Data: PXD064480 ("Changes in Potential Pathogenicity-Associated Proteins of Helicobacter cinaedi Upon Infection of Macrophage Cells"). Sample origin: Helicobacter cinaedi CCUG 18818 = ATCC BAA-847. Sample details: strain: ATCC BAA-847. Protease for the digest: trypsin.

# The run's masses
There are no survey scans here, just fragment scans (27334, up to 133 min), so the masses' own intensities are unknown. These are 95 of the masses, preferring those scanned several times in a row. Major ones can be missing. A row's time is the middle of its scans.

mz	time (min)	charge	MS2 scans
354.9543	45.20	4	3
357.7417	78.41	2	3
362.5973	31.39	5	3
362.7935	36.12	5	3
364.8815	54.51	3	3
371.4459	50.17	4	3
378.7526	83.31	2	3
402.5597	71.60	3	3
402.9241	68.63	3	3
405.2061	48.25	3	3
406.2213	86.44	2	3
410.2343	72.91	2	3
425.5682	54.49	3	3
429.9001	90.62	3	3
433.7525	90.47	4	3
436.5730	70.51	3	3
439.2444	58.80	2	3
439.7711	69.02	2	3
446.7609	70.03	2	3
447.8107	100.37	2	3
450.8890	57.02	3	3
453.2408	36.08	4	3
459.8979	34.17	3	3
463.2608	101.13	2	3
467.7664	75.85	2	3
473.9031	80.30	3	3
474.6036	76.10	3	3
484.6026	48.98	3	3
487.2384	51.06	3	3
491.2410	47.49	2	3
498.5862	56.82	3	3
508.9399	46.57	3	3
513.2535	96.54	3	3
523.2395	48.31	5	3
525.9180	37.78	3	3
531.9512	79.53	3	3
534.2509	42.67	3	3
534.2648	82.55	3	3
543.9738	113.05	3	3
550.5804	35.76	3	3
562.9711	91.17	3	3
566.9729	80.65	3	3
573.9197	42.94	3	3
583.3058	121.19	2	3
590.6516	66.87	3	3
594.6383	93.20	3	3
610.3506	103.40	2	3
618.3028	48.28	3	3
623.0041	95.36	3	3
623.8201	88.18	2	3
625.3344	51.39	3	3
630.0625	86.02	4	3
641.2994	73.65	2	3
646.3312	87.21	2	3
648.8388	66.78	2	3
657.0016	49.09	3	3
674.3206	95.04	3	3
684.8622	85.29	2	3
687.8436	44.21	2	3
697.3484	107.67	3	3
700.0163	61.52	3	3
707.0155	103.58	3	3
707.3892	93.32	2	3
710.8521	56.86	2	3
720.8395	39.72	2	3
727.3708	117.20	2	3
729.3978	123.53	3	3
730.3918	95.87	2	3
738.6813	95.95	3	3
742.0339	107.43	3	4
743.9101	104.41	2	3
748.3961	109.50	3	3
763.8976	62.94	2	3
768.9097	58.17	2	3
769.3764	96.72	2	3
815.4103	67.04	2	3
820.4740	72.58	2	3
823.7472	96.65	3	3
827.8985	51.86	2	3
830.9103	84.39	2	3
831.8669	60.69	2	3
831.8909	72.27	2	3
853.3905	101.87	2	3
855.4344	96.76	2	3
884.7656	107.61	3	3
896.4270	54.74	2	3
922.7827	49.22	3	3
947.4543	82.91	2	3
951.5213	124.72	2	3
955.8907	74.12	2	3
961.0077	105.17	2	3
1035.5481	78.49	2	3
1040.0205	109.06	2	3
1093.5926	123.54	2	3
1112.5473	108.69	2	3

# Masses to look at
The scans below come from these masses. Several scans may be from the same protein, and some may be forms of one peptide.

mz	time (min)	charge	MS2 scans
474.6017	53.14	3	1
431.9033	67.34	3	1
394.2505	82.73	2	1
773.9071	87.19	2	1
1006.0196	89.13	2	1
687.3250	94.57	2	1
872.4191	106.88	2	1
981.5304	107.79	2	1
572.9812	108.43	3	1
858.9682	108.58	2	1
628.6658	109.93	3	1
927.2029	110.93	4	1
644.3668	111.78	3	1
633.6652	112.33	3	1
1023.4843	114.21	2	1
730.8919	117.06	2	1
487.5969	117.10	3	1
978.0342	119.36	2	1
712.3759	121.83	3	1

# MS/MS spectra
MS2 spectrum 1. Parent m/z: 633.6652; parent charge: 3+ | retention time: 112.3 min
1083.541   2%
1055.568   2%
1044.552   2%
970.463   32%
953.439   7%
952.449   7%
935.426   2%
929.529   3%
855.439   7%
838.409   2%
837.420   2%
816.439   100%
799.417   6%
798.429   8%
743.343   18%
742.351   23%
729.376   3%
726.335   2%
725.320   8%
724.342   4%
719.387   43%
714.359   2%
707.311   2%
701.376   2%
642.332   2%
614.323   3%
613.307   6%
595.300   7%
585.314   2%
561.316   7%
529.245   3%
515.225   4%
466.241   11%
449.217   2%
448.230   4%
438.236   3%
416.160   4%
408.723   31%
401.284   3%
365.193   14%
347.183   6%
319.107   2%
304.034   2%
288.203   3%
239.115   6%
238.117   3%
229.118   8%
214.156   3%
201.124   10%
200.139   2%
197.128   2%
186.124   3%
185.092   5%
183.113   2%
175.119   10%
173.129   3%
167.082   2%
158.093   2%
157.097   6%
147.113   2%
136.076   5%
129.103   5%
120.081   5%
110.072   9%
First choice: NLHTFEIDIPSAC[Carbamidomethyl]ILR, 0.99
From: N-(5'-phosphoribosyl)anthranilate isomerase (trpF, A0AAI8QGL8)
Peak identities: 110.072 is imm. H, 120.081 is imm. F, 157.097 is internal-PS-CO, 158.093 is y1-NH3, 167.082 is internal-PS-H2O, 175.119 is y1, 185.092 is internal-PS, 200.139 is a2, 201.124 is internal-ID-CO, 229.118 is internal-ID, 239.115 is internal-HT, 288.203 is y2, 319.107 is internal-SAC[Carbamidomethyl], 347.183 is b3-H2O, 365.193 is b3, 401.284 is y3, 408.723 is y7^2+, 416.160 is internal-PSAC[Carbamidomethyl], 448.230 is b4-H2O, 449.217 is b4-NH3, 466.241 is b4, 515.225 is internal-HTFE, 529.245 is internal-PSAC[Carbamidomethyl]I, 561.316 is y4, 585.314 is a5, 595.300 is b5-H2O, 613.307 is b5, 642.332 is internal-PSAC[Carbamidomethyl]IL, 701.376 is y6-H2O, 714.359 is a6, 719.387 is y6, 724.342 is b6-H2O, 725.320 is b6-NH3, 742.351 is b6, 798.429 is y7-H2O, 799.417 is y7-NH3, 816.439 is y7, 837.420 is b7-H2O, 838.409 is b7-NH3, 855.439 is b7, 929.529 is y8, 952.449 is b8-H2O, 953.439 is b8-NH3, 970.463 is b8, 1044.552 is y9, 1083.541 is b9

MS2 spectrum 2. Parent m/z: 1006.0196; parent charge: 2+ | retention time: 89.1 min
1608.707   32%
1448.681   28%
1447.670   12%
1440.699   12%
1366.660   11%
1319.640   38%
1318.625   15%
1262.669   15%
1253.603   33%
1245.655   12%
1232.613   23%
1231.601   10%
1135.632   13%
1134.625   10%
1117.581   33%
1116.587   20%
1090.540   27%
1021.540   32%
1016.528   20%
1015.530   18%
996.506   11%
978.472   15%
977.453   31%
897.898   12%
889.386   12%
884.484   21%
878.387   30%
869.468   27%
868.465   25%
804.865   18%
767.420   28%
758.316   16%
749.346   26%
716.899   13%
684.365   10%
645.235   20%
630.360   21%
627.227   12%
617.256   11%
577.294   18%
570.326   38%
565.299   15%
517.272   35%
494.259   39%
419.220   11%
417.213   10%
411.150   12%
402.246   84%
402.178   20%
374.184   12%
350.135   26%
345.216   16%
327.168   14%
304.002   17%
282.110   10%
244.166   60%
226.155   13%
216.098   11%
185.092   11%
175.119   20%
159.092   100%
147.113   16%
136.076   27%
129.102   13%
First choice: EGYIDGIQLHSLNPQTPK isolated at M+1, 0.99
From: N-(5'-phosphoribosyl)anthranilate isomerase (trpF, A0AAI8QGL8)
Peak identities: 129.102 is y1-H2O, 136.076 is imm. Y, 147.113 is y1, 226.155 is y2-H2O, 244.166 is y2, 327.168 is internal-PQT, 345.216 is y3, 350.135 is b3, 570.326 is y5, 617.256 is b6-H2O, 684.365 is y6, 716.899 is y13^2+, 884.484 is y8, 996.506 is precursor-H2O^2+, 1021.540 is y9, 1134.625 is y10, 1135.632 is y10 isotope, 1245.655 is y11-NH3, 1262.669 is y11, 1440.699 is b13

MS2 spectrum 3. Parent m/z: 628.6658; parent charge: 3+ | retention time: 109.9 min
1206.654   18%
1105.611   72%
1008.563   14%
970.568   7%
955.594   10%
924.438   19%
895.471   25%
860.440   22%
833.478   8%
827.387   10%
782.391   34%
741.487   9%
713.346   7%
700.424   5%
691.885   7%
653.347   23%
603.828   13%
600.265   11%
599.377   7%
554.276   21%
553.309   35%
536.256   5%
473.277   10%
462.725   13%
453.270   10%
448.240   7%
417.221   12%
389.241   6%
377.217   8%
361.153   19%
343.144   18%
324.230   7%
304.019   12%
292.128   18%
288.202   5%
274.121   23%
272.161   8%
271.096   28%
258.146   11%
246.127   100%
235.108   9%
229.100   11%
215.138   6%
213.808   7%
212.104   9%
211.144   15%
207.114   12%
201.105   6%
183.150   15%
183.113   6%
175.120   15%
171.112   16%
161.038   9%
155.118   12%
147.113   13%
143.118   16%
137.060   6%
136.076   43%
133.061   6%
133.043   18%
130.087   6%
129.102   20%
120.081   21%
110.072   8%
First choice: C[Carbamidomethyl]LSFGITPLLEVHNQR, 0.99
From: N-(5'-phosphoribosyl)anthranilate isomerase (trpF, A0AAI8QGL8)
Peak identities: 110.072 is imm. H, 120.081 is imm. F, 133.043 is a1, 143.118 is internal-GI-CO, 171.112 is internal-GI, 175.120 is y1, 183.150 is internal-PL-CO, 207.114 is internal-SF-CO, 211.144 is internal-PL, 215.138 is internal-IT, 235.108 is internal-SF, 246.127 is a2, 272.161 is internal-GIT, 274.121 is b2, 292.128 is internal-SFG, 324.230 is internal-PLL, 343.144 is b3-H2O, 361.153 is b3, 417.221 is y3, 448.240 is y7^2+, 453.270 is internal-PLLE, 553.309 is y9^2+, 554.276 is y4, 603.828 is y10^2+, 653.347 is y5, 782.391 is y6, 895.471 is y7, 1008.563 is y8, 1105.611 is y9, 1206.654 is y10

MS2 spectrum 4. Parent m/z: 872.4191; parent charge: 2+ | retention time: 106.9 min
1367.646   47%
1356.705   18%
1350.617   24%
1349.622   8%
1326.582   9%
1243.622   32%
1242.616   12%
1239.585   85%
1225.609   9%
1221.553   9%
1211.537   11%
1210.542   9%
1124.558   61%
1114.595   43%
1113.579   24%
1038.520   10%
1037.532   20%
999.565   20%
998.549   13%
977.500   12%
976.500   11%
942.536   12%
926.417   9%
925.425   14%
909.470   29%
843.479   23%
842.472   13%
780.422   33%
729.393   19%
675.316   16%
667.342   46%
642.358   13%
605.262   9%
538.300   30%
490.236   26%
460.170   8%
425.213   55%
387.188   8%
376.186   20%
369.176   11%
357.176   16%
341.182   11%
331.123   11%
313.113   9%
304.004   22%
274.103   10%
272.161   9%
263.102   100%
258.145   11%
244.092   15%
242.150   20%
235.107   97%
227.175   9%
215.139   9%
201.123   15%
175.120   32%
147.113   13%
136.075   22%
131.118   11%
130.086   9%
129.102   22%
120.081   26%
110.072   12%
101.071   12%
First choice: DFIQDSQEIEISYR isolated at M+1, 0.99
From: N-(5'-phosphoribosyl)anthranilate isomerase (trpF, A0AAI8QGL8)
Peak identities: 101.071 is imm. Q, 120.081 is imm. F, 136.075 is imm. Y, 175.120 is y1, 201.123 is internal-IS, 235.107 is a2, 242.150 is internal-IQ, 244.092 is internal-QD, 263.102 is b2, 313.113 is internal-QDS-H2O, 331.123 is internal-QDS, 357.176 is internal-IQD, 376.186 is b3, 425.213 is y3, 460.170 is internal-DSQE, 538.300 is y4, 667.342 is y5, 675.316 is y11-H2O^2+, 780.422 is y6, 909.470 is y7, 1037.532 is y8, 1124.558 is y9, 1239.585 is y10, 1349.622 is y11-H2O, 1350.617 is y11-NH3, 1367.646 is y11

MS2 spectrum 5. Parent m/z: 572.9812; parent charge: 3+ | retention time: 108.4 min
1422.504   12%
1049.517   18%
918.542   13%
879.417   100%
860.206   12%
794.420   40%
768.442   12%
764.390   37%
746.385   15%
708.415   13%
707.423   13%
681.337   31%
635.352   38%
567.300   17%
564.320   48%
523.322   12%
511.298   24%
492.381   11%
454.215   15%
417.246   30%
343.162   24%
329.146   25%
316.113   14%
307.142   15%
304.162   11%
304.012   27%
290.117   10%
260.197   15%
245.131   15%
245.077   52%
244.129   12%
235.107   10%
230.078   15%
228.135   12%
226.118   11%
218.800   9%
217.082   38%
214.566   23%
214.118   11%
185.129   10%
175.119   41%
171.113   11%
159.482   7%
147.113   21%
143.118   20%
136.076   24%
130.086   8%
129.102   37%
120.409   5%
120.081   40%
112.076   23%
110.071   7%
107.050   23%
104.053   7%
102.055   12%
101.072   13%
First choice: QKGLLQGIDEAFLER, 0.99
From: 3-octaprenyl-4-hydroxybenzoate decarboxylase (yigC, A0AAI8MNU3)
Peak identities: 101.072 is a1, 102.055 is imm. E, 120.081 is imm. F, 175.119 is y1, 304.162 is y2, 316.113 is internal-DEA, 417.246 is y3, 523.322 is b5-NH3, 564.320 is y4, 567.300 is precursor-NH3^3+, 635.352 is y5, 707.423 is b7-H2O, 708.415 is b7-NH3, 746.385 is y6-H2O, 764.390 is y6, 879.417 is y7, 1049.517 is y9

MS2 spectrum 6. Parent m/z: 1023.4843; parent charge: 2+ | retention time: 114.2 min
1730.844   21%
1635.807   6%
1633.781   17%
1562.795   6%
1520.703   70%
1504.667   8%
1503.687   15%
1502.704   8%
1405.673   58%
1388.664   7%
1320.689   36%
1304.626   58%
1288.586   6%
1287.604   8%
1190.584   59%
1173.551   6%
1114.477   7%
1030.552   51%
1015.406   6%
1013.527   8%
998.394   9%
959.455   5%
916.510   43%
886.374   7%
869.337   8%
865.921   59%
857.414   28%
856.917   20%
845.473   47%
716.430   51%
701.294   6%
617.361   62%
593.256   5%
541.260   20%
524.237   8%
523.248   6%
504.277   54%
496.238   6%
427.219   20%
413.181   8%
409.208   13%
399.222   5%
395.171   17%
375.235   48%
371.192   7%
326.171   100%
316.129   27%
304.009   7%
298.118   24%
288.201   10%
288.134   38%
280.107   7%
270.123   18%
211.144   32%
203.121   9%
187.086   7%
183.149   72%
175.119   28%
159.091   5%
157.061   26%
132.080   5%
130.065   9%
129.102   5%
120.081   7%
First choice: EWPLDTNC[Carbamidomethyl]NAEVIESLR, 0.99
From: 3-octaprenyl-4-hydroxybenzoate decarboxylase (yigC, A0AAI8MNU3)
Peak identities: 159.091 is imm. W, 175.119 is y1, 183.149 is internal-PL-CO, 211.144 is internal-PL, 288.134 is a2, 288.201 is y2, 298.118 is b2-H2O, 316.129 is b2, 326.171 is internal-PLD, 375.235 is y3, 395.171 is b3-H2O, 413.181 is b3, 427.219 is internal-PLDT, 504.277 is y4, 541.260 is internal-PLDTN, 617.361 is y5, 701.294 is internal-PLDTNC[Carbamidomethyl], 716.430 is y6, 845.473 is y7, 856.917 is y15-H2O^2+, 857.414 is y15-NH3^2+, 865.921 is y15^2+, 916.510 is y8, 998.394 is b8-H2O, 1013.527 is y9-NH3, 1030.552 is y9, 1173.551 is y10-NH3, 1190.584 is y10, 1287.604 is y11-NH3, 1304.626 is y11, 1405.673 is y12, 1503.687 is y13-NH3, 1520.703 is y13, 1633.781 is y14, 1730.844 is y15

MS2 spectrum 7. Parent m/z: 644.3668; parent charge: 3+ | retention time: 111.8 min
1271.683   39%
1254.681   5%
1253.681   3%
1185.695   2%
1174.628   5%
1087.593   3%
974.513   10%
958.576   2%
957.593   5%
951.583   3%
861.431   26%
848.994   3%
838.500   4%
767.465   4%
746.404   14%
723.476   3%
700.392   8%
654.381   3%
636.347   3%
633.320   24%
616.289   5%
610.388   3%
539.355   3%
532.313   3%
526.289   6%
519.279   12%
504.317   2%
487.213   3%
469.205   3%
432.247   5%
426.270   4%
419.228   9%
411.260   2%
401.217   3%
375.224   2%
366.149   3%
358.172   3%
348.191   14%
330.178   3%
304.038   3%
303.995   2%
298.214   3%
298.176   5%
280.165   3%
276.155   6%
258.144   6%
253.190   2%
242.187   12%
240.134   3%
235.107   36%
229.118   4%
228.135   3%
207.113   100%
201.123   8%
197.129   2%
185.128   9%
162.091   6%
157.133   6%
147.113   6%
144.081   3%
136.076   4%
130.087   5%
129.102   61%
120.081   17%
First choice: SFLALKPSLLDINSGVEK, 0.99
From: N-(5'-phosphoribosyl)anthranilate isomerase (trpF, A0AAI8QGL8)
Peak identities: 120.081 is imm. F, 129.102 is y1-H2O, 130.087 is y1-NH3, 147.113 is y1, 157.133 is internal-LA-CO, 185.128 is internal-LA, 201.123 is internal-SL, 207.113 is a2, 228.135 is internal-IN, 229.118 is internal-LD, 235.107 is b2, 242.187 is internal-LK, 258.144 is y2-H2O, 276.155 is y2, 280.165 is internal-PSL-H2O, 298.176 is internal-PSL, 298.214 is internal-LAL, 330.178 is b3-H2O, 348.191 is b3, 358.172 is internal-NSGV, 375.224 is y3, 401.217 is b4-H2O, 411.260 is internal-PSLL, 419.228 is b4, 426.270 is internal-LKPS, 432.247 is y4, 504.317 is a5, 519.279 is y5, 526.289 is internal-PSLLD, 532.313 is b5, 616.289 is y6-NH3, 633.320 is y6, 636.347 is y12^2+, 700.392 is y13^2+, 746.404 is y7, 848.994 is y16^2+, 861.431 is y8, 974.513 is y9, 1087.593 is y10, 1174.628 is y11, 1185.695 is b11, 1253.681 is y12-H2O, 1271.683 is y12

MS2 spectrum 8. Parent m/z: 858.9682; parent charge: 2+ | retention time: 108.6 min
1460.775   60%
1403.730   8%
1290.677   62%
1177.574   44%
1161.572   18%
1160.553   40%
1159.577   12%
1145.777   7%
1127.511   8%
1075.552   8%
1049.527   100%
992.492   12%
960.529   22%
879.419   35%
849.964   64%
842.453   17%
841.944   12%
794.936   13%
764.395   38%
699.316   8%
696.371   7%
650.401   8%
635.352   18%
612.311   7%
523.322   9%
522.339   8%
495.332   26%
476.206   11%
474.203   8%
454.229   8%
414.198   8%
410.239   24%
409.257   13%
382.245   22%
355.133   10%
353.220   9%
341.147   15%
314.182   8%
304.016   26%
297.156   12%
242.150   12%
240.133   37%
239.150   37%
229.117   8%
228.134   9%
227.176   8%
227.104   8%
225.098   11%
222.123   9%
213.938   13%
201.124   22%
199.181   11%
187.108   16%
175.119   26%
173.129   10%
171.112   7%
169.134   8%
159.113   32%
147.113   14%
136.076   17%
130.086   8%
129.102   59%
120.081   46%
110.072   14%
Same neutral mass as scan 5, in a different charge state and at about the same time. Recurring here: scan 5's y1, y5, y6, y7 and y9.
First choice: QKGLLQGIDEAFLER, 0.99
From: 3-octaprenyl-4-hydroxybenzoate decarboxylase (yigC, A0AAI8MNU3)
Peak identities: 120.081 is imm. F, 171.112 is internal-GL, 175.119 is y1, 199.181 is internal-LL-CO, 201.124 is internal-ID-CO, 227.176 is internal-LL, 229.117 is internal-ID, 239.150 is b2-H2O, 240.133 is b2-NH3, 242.150 is internal-LQ, 297.156 is b3-NH3, 314.182 is b3, 409.257 is b4-H2O, 410.239 is b4-NH3, 414.198 is internal-QGID, 522.339 is b5-H2O, 523.322 is b5-NH3, 635.352 is y5, 650.401 is b6-H2O, 764.395 is y6, 794.936 is y14^2+, 849.964 is precursor-H2O^2+, 879.419 is y7, 992.492 is y8, 1049.527 is y9, 1159.577 is y10-H2O, 1160.553 is y10-NH3, 1177.574 is y10, 1290.677 is y11, 1460.775 is y13

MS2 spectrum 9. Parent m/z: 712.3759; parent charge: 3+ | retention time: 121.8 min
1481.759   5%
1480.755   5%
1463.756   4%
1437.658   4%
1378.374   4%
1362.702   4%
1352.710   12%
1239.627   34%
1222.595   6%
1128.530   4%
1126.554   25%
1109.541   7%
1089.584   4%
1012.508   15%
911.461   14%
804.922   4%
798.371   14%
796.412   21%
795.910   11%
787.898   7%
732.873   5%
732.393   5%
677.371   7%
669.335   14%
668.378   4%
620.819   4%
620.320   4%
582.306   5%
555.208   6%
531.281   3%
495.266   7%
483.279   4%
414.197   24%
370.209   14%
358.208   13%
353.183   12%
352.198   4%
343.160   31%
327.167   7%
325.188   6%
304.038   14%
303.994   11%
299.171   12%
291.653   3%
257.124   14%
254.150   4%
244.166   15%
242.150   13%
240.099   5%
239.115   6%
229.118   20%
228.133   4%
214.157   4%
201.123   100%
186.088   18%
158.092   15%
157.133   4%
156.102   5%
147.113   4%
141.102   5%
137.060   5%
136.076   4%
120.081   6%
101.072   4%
First choice: DINAIQQILNTLESSHNPK, 0.99
From: N-(5'-phosphoribosyl)anthranilate isomerase (trpF, A0AAI8QGL8)
Peak identities: 101.072 is imm. Q, 147.113 is y1, 158.092 is internal-NA-CO, 186.088 is internal-NA, 201.123 is a2, 214.157 is internal-IQ-CO, 228.133 is internal-IN, 229.118 is b2, 242.150 is internal-IQ, 244.166 is y2, 257.124 is internal-QQ, 291.653 is y5^2+, 299.171 is internal-INA, 343.160 is b3, 358.208 is y3, 370.209 is internal-IQQ, 414.197 is b4, 495.266 is y4, 582.306 is y5, 620.320 is y11^2+, 620.819 is y11^2+ isotope, 669.335 is y6, 795.910 is y14-H2O^2+, 796.412 is y14-NH3^2+, 798.371 is y7, 804.922 is y14^2+, 911.461 is y8, 1012.508 is y9, 1109.541 is y10-NH3, 1126.554 is y10, 1222.595 is y11-NH3, 1239.627 is y11, 1352.710 is y12, 1463.756 is y13-NH3, 1480.755 is y13, 1481.759 is y13 isotope

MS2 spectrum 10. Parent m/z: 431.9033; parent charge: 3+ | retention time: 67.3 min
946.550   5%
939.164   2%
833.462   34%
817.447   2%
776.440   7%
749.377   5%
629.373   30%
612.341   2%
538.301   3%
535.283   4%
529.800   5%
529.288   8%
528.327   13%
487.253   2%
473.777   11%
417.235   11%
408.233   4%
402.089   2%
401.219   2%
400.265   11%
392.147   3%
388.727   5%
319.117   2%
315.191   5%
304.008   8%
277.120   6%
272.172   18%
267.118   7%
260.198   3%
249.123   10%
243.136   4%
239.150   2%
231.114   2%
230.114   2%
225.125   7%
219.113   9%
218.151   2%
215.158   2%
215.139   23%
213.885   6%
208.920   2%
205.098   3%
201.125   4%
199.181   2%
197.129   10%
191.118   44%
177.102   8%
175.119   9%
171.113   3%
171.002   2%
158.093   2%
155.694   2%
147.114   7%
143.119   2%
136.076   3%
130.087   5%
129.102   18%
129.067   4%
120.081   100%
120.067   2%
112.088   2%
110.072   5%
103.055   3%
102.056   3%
First choice: AFELGFTQKPR, 0.99
From: N-(5'-phosphoribosyl)anthranilate isomerase (trpF, A0AAI8QGL8)
Peak identities: 102.056 is imm. E, 112.088 is imm. R-NH3, 120.081 is imm. F, 143.119 is internal-LG-CO, 158.093 is y1-NH3, 171.113 is internal-LG, 175.119 is y1, 177.102 is internal-GF-CO, 191.118 is a2, 205.098 is internal-GF, 215.139 is internal-EL-CO, 219.113 is b2, 225.125 is internal-EL-H2O, 230.114 is internal-TQ, 231.114 is internal-FT-H2O, 243.136 is internal-EL, 249.123 is internal-FT, 272.172 is y2, 277.120 is internal-FE, 315.191 is y5^2+, 388.727 is y6^2+, 400.265 is y3, 408.233 is y7-H2O^2+, 417.235 is y7^2+, 473.777 is y8^2+, 528.327 is y4, 529.288 is y9-H2O^2+, 538.301 is y9^2+, 612.341 is y5-NH3, 629.373 is y5, 776.440 is y6, 833.462 is y7, 946.550 is y8

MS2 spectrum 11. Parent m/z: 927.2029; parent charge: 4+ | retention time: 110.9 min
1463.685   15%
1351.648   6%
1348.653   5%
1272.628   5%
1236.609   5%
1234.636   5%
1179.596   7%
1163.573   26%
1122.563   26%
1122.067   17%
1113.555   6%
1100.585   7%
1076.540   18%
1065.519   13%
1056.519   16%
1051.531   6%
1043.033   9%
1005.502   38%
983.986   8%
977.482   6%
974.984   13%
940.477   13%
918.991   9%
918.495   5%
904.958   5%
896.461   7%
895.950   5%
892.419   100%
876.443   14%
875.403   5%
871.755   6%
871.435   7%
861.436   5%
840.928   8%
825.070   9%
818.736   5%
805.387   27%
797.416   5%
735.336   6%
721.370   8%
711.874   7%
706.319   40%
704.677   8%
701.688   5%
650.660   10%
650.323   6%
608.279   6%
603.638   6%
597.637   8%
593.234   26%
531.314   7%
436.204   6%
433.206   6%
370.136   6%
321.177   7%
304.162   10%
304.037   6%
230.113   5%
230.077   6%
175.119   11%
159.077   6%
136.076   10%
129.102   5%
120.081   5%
First choice: ASPSAGHIGDIHSVTHLAQSYLN[Deamidated]GGASAISVLC[Carbamidomethyl]EER, 0.90
From: N-(5'-phosphoribosyl)anthranilate isomerase (trpF, A0AAI8QGL8)
Peak identities: 136.076 is imm. Y, 159.077 is b2, 175.119 is y1, 230.077 is internal-N[Deamidated]GG, 230.113 is internal-ASA, 304.162 is y2, 433.206 is y3, 593.234 is y4, 608.279 is b7, 706.319 is y5, 721.370 is b8, 805.387 is y6, 840.928 is b17^2+, 875.403 is b10-H2O, 876.443 is b18^2+, 892.419 is y7, 940.477 is b19^2+, 974.984 is b20-H2O^2+, 983.986 is b20^2+, 1005.502 is y8, 1056.519 is b21-H2O^2+, 1065.519 is b21^2+, 1076.540 is y9, 1113.555 is b22-NH3^2+, 1122.067 is b22^2+, 1122.563 is b22^2+ isotope, 1163.573 is y10, 1236.609 is b25^2+, 1348.653 is y13, 1463.685 is y14

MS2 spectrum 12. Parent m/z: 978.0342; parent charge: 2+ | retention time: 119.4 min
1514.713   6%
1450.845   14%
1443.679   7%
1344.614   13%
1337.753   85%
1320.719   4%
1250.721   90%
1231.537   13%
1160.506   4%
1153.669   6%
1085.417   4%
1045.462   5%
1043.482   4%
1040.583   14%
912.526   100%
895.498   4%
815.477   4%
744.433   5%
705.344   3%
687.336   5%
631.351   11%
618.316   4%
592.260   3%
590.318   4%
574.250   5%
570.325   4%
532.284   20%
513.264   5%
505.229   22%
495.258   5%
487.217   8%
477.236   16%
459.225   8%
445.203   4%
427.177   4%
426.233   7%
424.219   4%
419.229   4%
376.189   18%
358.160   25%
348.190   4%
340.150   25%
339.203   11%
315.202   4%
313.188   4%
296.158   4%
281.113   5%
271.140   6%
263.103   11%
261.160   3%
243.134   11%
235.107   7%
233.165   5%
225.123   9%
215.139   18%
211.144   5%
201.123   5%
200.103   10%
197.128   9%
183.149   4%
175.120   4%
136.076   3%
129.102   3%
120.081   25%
First choice: EIDFISPLQPALVGVNSR, 0.99
From: N-(5'-phosphoribosyl)anthranilate isomerase (trpF, A0AAI8QGL8)
Peak identities: 120.081 is imm. F, 175.120 is y1, 183.149 is internal-PL-CO, 201.123 is internal-IS, 211.144 is internal-PL, 215.139 is a2, 225.123 is b2-H2O, 233.165 is internal-FI-CO, 235.107 is internal-DF-CO, 243.134 is b2, 261.160 is internal-FI, 263.103 is internal-DF, 271.140 is internal-GVN, 339.203 is internal-PLQ, 340.150 is b3-H2O, 348.190 is internal-FIS, 358.160 is b3, 376.189 is y3, 426.233 is internal-SPLQ, 477.236 is a4, 487.217 is b4-H2O, 505.229 is b4, 532.284 is y5, 590.318 is a5, 618.316 is b5, 631.351 is y6, 687.336 is b6-H2O, 705.344 is b6, 744.433 is y7, 815.477 is y8, 895.498 is y9-NH3, 912.526 is y9, 1040.583 is y10, 1153.669 is y11, 1250.721 is y12, 1320.719 is y13-NH3, 1337.753 is y13, 1450.845 is y14

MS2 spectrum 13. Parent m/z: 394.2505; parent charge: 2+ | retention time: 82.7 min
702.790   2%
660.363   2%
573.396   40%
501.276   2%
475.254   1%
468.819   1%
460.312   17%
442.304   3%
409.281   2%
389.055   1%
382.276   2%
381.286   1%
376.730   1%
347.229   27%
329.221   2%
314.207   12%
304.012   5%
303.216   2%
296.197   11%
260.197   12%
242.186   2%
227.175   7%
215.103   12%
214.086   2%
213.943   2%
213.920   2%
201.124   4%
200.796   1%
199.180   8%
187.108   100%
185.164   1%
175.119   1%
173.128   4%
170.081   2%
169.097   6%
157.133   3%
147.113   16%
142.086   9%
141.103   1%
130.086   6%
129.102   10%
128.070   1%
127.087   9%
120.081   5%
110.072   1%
First choice: DVLLSLK, 0.99
From: N-(5'-phosphoribosyl)anthranilate isomerase (trpF, A0AAI8QGL8)
Peak identities: 129.102 is y1-H2O, 130.086 is y1-NH3, 147.113 is y1, 173.128 is internal-LS-CO, 187.108 is a2, 199.180 is internal-LL-CO, 201.124 is internal-LS, 215.103 is b2, 227.175 is internal-LL, 242.186 is y2-H2O, 260.197 is y2, 296.197 is internal-LLS-H2O, 314.207 is internal-LLS, 329.221 is y3-H2O, 347.229 is y3, 442.304 is y4-H2O, 460.312 is y4, 573.396 is y5

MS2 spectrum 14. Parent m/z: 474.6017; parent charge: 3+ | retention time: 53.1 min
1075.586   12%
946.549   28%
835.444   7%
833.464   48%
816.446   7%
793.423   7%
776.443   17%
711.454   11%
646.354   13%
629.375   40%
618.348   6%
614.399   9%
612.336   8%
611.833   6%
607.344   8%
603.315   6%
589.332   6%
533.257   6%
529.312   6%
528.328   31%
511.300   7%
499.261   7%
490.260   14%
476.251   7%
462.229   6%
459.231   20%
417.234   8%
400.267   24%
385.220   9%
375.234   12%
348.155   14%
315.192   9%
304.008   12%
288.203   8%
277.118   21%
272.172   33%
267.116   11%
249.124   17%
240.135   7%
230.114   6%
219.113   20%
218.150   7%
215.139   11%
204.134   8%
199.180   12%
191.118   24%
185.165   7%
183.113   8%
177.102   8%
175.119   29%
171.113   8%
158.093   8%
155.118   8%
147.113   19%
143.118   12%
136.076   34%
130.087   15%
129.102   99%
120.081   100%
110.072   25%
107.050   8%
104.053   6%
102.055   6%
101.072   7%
Compared with scan 10, this peptide measures about 128.10 Da heavier. The peaks in common include that scan's y3, y4, y5, y5^2+, y6, y7, y7^2+ and y8.
First choice: KAFELGFTQKPR, 0.99
From: N-(5'-phosphoribosyl)anthranilate isomerase (trpF, A0AAI8QGL8)
Peak identities: 101.072 is imm. Q, 102.055 is imm. E, 120.081 is imm. F, 143.118 is internal-LG-CO, 158.093 is y1-NH3, 171.113 is internal-LG, 175.119 is y1, 183.113 is b2-NH3, 191.118 is internal-AF-CO, 219.113 is internal-AF, 230.114 is b4-NH3^2+, 249.124 is internal-FT, 272.172 is y2, 277.118 is internal-FE, 315.192 is y5^2+, 348.155 is internal-AFE, 400.267 is y3, 417.234 is y7^2+, 476.251 is b4, 511.300 is y4-NH3, 528.328 is y4, 589.332 is b5, 603.315 is y10-NH3^2+, 611.833 is y10^2+, 612.336 is y10^2+ isotope, 629.375 is y5, 646.354 is b6, 776.443 is y6, 793.423 is b7, 816.446 is y7-NH3, 833.464 is y7, 946.549 is y8, 1075.586 is y9

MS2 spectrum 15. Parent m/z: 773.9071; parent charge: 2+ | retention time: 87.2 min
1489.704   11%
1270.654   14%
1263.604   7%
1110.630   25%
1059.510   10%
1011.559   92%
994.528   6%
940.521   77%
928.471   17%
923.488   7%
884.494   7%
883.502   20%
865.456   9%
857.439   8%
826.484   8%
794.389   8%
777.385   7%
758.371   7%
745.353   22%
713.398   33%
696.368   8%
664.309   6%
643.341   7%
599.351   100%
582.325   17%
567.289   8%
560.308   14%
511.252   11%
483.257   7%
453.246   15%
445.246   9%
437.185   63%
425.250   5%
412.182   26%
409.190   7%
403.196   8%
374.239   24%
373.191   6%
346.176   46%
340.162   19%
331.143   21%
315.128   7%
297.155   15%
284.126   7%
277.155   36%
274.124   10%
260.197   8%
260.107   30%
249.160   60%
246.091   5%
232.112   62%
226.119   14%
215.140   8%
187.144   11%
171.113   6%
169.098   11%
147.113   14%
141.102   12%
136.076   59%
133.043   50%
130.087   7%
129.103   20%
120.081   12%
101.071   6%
First choice: YLC[Carbamidomethyl]VAGGINPQNLK, 0.99
From: N-(5'-phosphoribosyl)anthranilate isomerase (trpF, A0AAI8QGL8)
Peak identities: 101.071 is imm. Q, 129.103 is y1-H2O, 130.087 is y1-NH3, 133.043 is imm. C(cam), 136.076 is imm. Y, 147.113 is y1, 171.113 is internal-VA, 226.119 is internal-PQ, 232.112 is internal-C[Carbamidomethyl]V-CO, 249.160 is a2, 260.107 is internal-C[Carbamidomethyl]V, 260.197 is y2, 274.124 is internal-LC[Carbamidomethyl], 277.155 is b2, 331.143 is internal-C[Carbamidomethyl]VA, 340.162 is internal-NPQ, 373.191 is internal-LC[Carbamidomethyl]V, 374.239 is y3, 409.190 is a3, 437.185 is b3, 453.246 is internal-INPQ, 582.325 is y5-NH3, 599.351 is y5, 664.309 is b6, 696.368 is y6-NH3, 713.398 is y6, 826.484 is y7, 883.502 is y8, 923.488 is y9-NH3, 940.521 is y9, 994.528 is y10-NH3, 1011.559 is y10, 1110.630 is y11, 1270.654 is y12

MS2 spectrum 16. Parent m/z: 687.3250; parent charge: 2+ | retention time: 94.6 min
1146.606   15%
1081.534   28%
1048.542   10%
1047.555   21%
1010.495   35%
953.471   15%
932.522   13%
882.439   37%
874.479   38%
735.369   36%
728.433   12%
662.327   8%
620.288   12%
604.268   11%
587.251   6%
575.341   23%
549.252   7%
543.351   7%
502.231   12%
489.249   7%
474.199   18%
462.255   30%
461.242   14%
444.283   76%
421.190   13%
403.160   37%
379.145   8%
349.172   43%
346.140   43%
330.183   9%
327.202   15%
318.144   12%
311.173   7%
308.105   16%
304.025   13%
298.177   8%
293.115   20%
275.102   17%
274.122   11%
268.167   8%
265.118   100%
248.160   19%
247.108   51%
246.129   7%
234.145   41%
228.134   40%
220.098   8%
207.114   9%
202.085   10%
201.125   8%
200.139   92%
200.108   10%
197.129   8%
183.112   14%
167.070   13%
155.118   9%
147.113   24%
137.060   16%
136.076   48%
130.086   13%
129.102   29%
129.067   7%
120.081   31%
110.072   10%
First choice: EYAGAFC[Carbamidomethyl]LIDSK, 0.99
From: N-(5'-phosphoribosyl)anthranilate isomerase (trpF, A0AAI8QGL8)
Peak identities: 120.081 is imm. F, 129.067 is internal-AG, 129.102 is y1-H2O, 130.086 is y1-NH3, 136.076 is imm. Y, 147.113 is y1, 234.145 is y2, 246.129 is internal-C[Carbamidomethyl]L-CO, 265.118 is a2, 274.122 is internal-C[Carbamidomethyl]L, 275.102 is b2-H2O, 293.115 is b2, 308.105 is internal-FC[Carbamidomethyl], 346.140 is b3-H2O, 349.172 is y3, 379.145 is internal-AFC[Carbamidomethyl], 403.160 is b4-H2O, 421.190 is internal-FC[Carbamidomethyl]L, 462.255 is y4, 474.199 is b5-H2O, 502.231 is internal-C[Carbamidomethyl]LID, 575.341 is y5, 735.369 is y6, 882.439 is y7, 953.471 is y8, 1010.495 is y9, 1081.534 is y10
Looks chimeric with: NLVDGFANVPVTK [z=2] - 228.134 is b2, 248.160 is y2, 327.202 is b3, 444.283 is y4, 543.351 is y5, 728.433 is y7, 932.522 is y9

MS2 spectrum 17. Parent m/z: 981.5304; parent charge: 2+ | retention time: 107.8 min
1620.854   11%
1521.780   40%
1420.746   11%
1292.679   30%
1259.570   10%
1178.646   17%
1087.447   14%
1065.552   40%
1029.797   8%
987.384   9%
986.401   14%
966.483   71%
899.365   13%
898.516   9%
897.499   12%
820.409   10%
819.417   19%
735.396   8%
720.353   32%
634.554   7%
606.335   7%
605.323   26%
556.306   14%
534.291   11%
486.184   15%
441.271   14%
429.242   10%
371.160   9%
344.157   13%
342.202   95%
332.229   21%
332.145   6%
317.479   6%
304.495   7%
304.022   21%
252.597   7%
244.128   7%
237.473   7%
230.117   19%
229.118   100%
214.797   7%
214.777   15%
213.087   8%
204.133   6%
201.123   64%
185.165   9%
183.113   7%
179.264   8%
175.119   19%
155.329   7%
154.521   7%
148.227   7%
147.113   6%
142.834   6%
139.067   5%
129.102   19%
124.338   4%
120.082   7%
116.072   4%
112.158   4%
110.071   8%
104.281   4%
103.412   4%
First choice: DILVTQNLVFVDASDKGK, 0.99
From: 3-octaprenyl-4-hydroxybenzoate decarboxylase (yigC, A0AAI8MNU3)
Peak identities: 120.082 is imm. F, 129.102 is y1-H2O, 147.113 is y1, 201.123 is a2, 204.133 is y2, 229.118 is b2, 244.128 is internal-DK, 332.229 is y3, 342.202 is b3, 344.157 is internal-TQN, 429.242 is y4-H2O, 441.271 is b4, 534.291 is y5, 605.323 is y6, 720.353 is y7, 819.417 is y8, 897.499 is b8, 966.483 is y9, 1065.552 is y10, 1178.646 is y11, 1292.679 is y12, 1420.746 is y13, 1521.780 is y14, 1620.854 is y15

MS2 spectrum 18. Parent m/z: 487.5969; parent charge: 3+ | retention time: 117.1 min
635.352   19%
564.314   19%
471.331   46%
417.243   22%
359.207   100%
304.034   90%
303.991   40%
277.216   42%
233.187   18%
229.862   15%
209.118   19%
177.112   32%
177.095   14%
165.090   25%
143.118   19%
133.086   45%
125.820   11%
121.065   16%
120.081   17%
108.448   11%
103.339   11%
Relative to scan 5, this peptide measures about 256.15 Da lighter. The peaks in common include scan 5's y3, y4 and y5.
First choice: GLLQGIDEAFLER, 0.90
From: 3-octaprenyl-4-hydroxybenzoate decarboxylase (yigC, A0AAI8MNU3)
Peak identities: 120.081 is imm. F, 143.118 is a2, 417.243 is y3, 564.314 is y4, 635.352 is y5

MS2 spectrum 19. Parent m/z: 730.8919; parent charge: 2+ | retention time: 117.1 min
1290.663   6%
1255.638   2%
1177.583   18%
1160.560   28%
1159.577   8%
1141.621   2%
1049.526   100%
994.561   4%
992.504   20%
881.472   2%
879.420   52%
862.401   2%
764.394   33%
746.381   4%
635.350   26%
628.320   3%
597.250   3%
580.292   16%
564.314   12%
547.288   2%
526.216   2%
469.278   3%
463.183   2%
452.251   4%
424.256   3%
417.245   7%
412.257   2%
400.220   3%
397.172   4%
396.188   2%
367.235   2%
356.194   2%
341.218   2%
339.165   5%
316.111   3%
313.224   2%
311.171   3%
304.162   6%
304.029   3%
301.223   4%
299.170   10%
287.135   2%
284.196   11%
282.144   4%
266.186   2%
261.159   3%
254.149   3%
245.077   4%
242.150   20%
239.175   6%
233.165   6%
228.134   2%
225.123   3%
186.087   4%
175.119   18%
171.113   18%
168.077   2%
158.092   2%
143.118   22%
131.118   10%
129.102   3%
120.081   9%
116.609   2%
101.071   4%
Same neutral mass as scan 18, at another charge and at about the same time. Shared peaks include that scan's y3, y4 and y5.
First choice: GLLQGIDEAFLER, 0.99
From: 3-octaprenyl-4-hydroxybenzoate decarboxylase (yigC, A0AAI8MNU3)
Peak identities: 101.071 is imm. Q, 120.081 is imm. F, 143.118 is a2, 158.092 is y1-NH3, 171.113 is b2, 175.119 is y1, 186.087 is internal-QG, 233.165 is internal-FL-CO, 242.150 is internal-LQ, 245.077 is internal-DE, 261.159 is internal-FL, 266.186 is b3-H2O, 284.196 is b3, 287.135 is y2-NH3, 299.170 is internal-LQG, 304.162 is y2, 316.111 is internal-DEA, 400.220 is y3-NH3, 412.257 is b4, 417.245 is y3, 452.251 is b5-NH3, 463.183 is internal-DEAF, 469.278 is b5, 547.288 is y4-NH3, 564.314 is y4, 580.292 is y10-H2O^2+, 635.350 is y5, 746.381 is y6-H2O, 764.394 is y6, 862.401 is y7-NH3, 879.420 is y7, 992.504 is y8, 1049.526 is y9, 1159.577 is y10-H2O, 1160.560 is y10-NH3, 1177.583 is y10, 1290.663 is y11

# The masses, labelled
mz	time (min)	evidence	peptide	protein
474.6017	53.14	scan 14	KAFELGFTQKPR	trpF
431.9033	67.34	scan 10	AFELGFTQKPR	trpF
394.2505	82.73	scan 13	DVLLSLK	trpF
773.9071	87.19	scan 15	YLC[Carbamidomethyl]VAGGINPQNLK	trpF
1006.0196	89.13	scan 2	EGYIDGIQLHSLNPQTPK isolated at M+1	trpF
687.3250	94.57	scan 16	EYAGAFC[Carbamidomethyl]LIDSK	trpF
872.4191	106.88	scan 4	DFIQDSQEIEISYR isolated at M+1	trpF
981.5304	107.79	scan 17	DILVTQNLVFVDASDKGK	yigC
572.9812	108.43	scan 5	QKGLLQGIDEAFLER	yigC
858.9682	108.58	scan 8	QKGLLQGIDEAFLER	yigC
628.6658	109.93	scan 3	C[Carbamidomethyl]LSFGITPLLEVHNQR	trpF
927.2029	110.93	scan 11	ASPSAGHIGDIHSVTHLAQSYLN[Deamidated]GGASAISVLC[Carbamidomethyl]EER	trpF
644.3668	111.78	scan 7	SFLALKPSLLDINSGVEK	trpF
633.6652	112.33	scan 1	NLHTFEIDIPSAC[Carbamidomethyl]ILR	trpF
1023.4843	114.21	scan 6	EWPLDTNC[Carbamidomethyl]NAEVIESLR	yigC
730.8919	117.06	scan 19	GLLQGIDEAFLER	yigC
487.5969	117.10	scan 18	GLLQGIDEAFLER	yigC
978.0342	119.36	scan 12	EIDFISPLQPALVGVNSR	trpF
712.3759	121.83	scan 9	DINAIQQILNTLESSHNPK	trpF

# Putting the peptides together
- Scans 1, 2, 3, 4, 7, 9, 10, 11, 12, 13, 14, 15 and 16: 13 peptides of N-(5'-phosphoribosyl)anthranilate isomerase (trpF, A0AAI8QGL8). These scans cover residues 52-87, 112-125, 155-204, 260-271, 365-382, 411-422, 436-442, 445-476 and 482-500 of its 502 residues.
- Scans 5, 6, 8, 17, 18 and 19: 4 peptides of 3-octaprenyl-4-hydroxybenzoate decarboxylase (yigC, A0AAI8MNU3). These scans cover residues 553-570 and 577-608 of its 613 residues.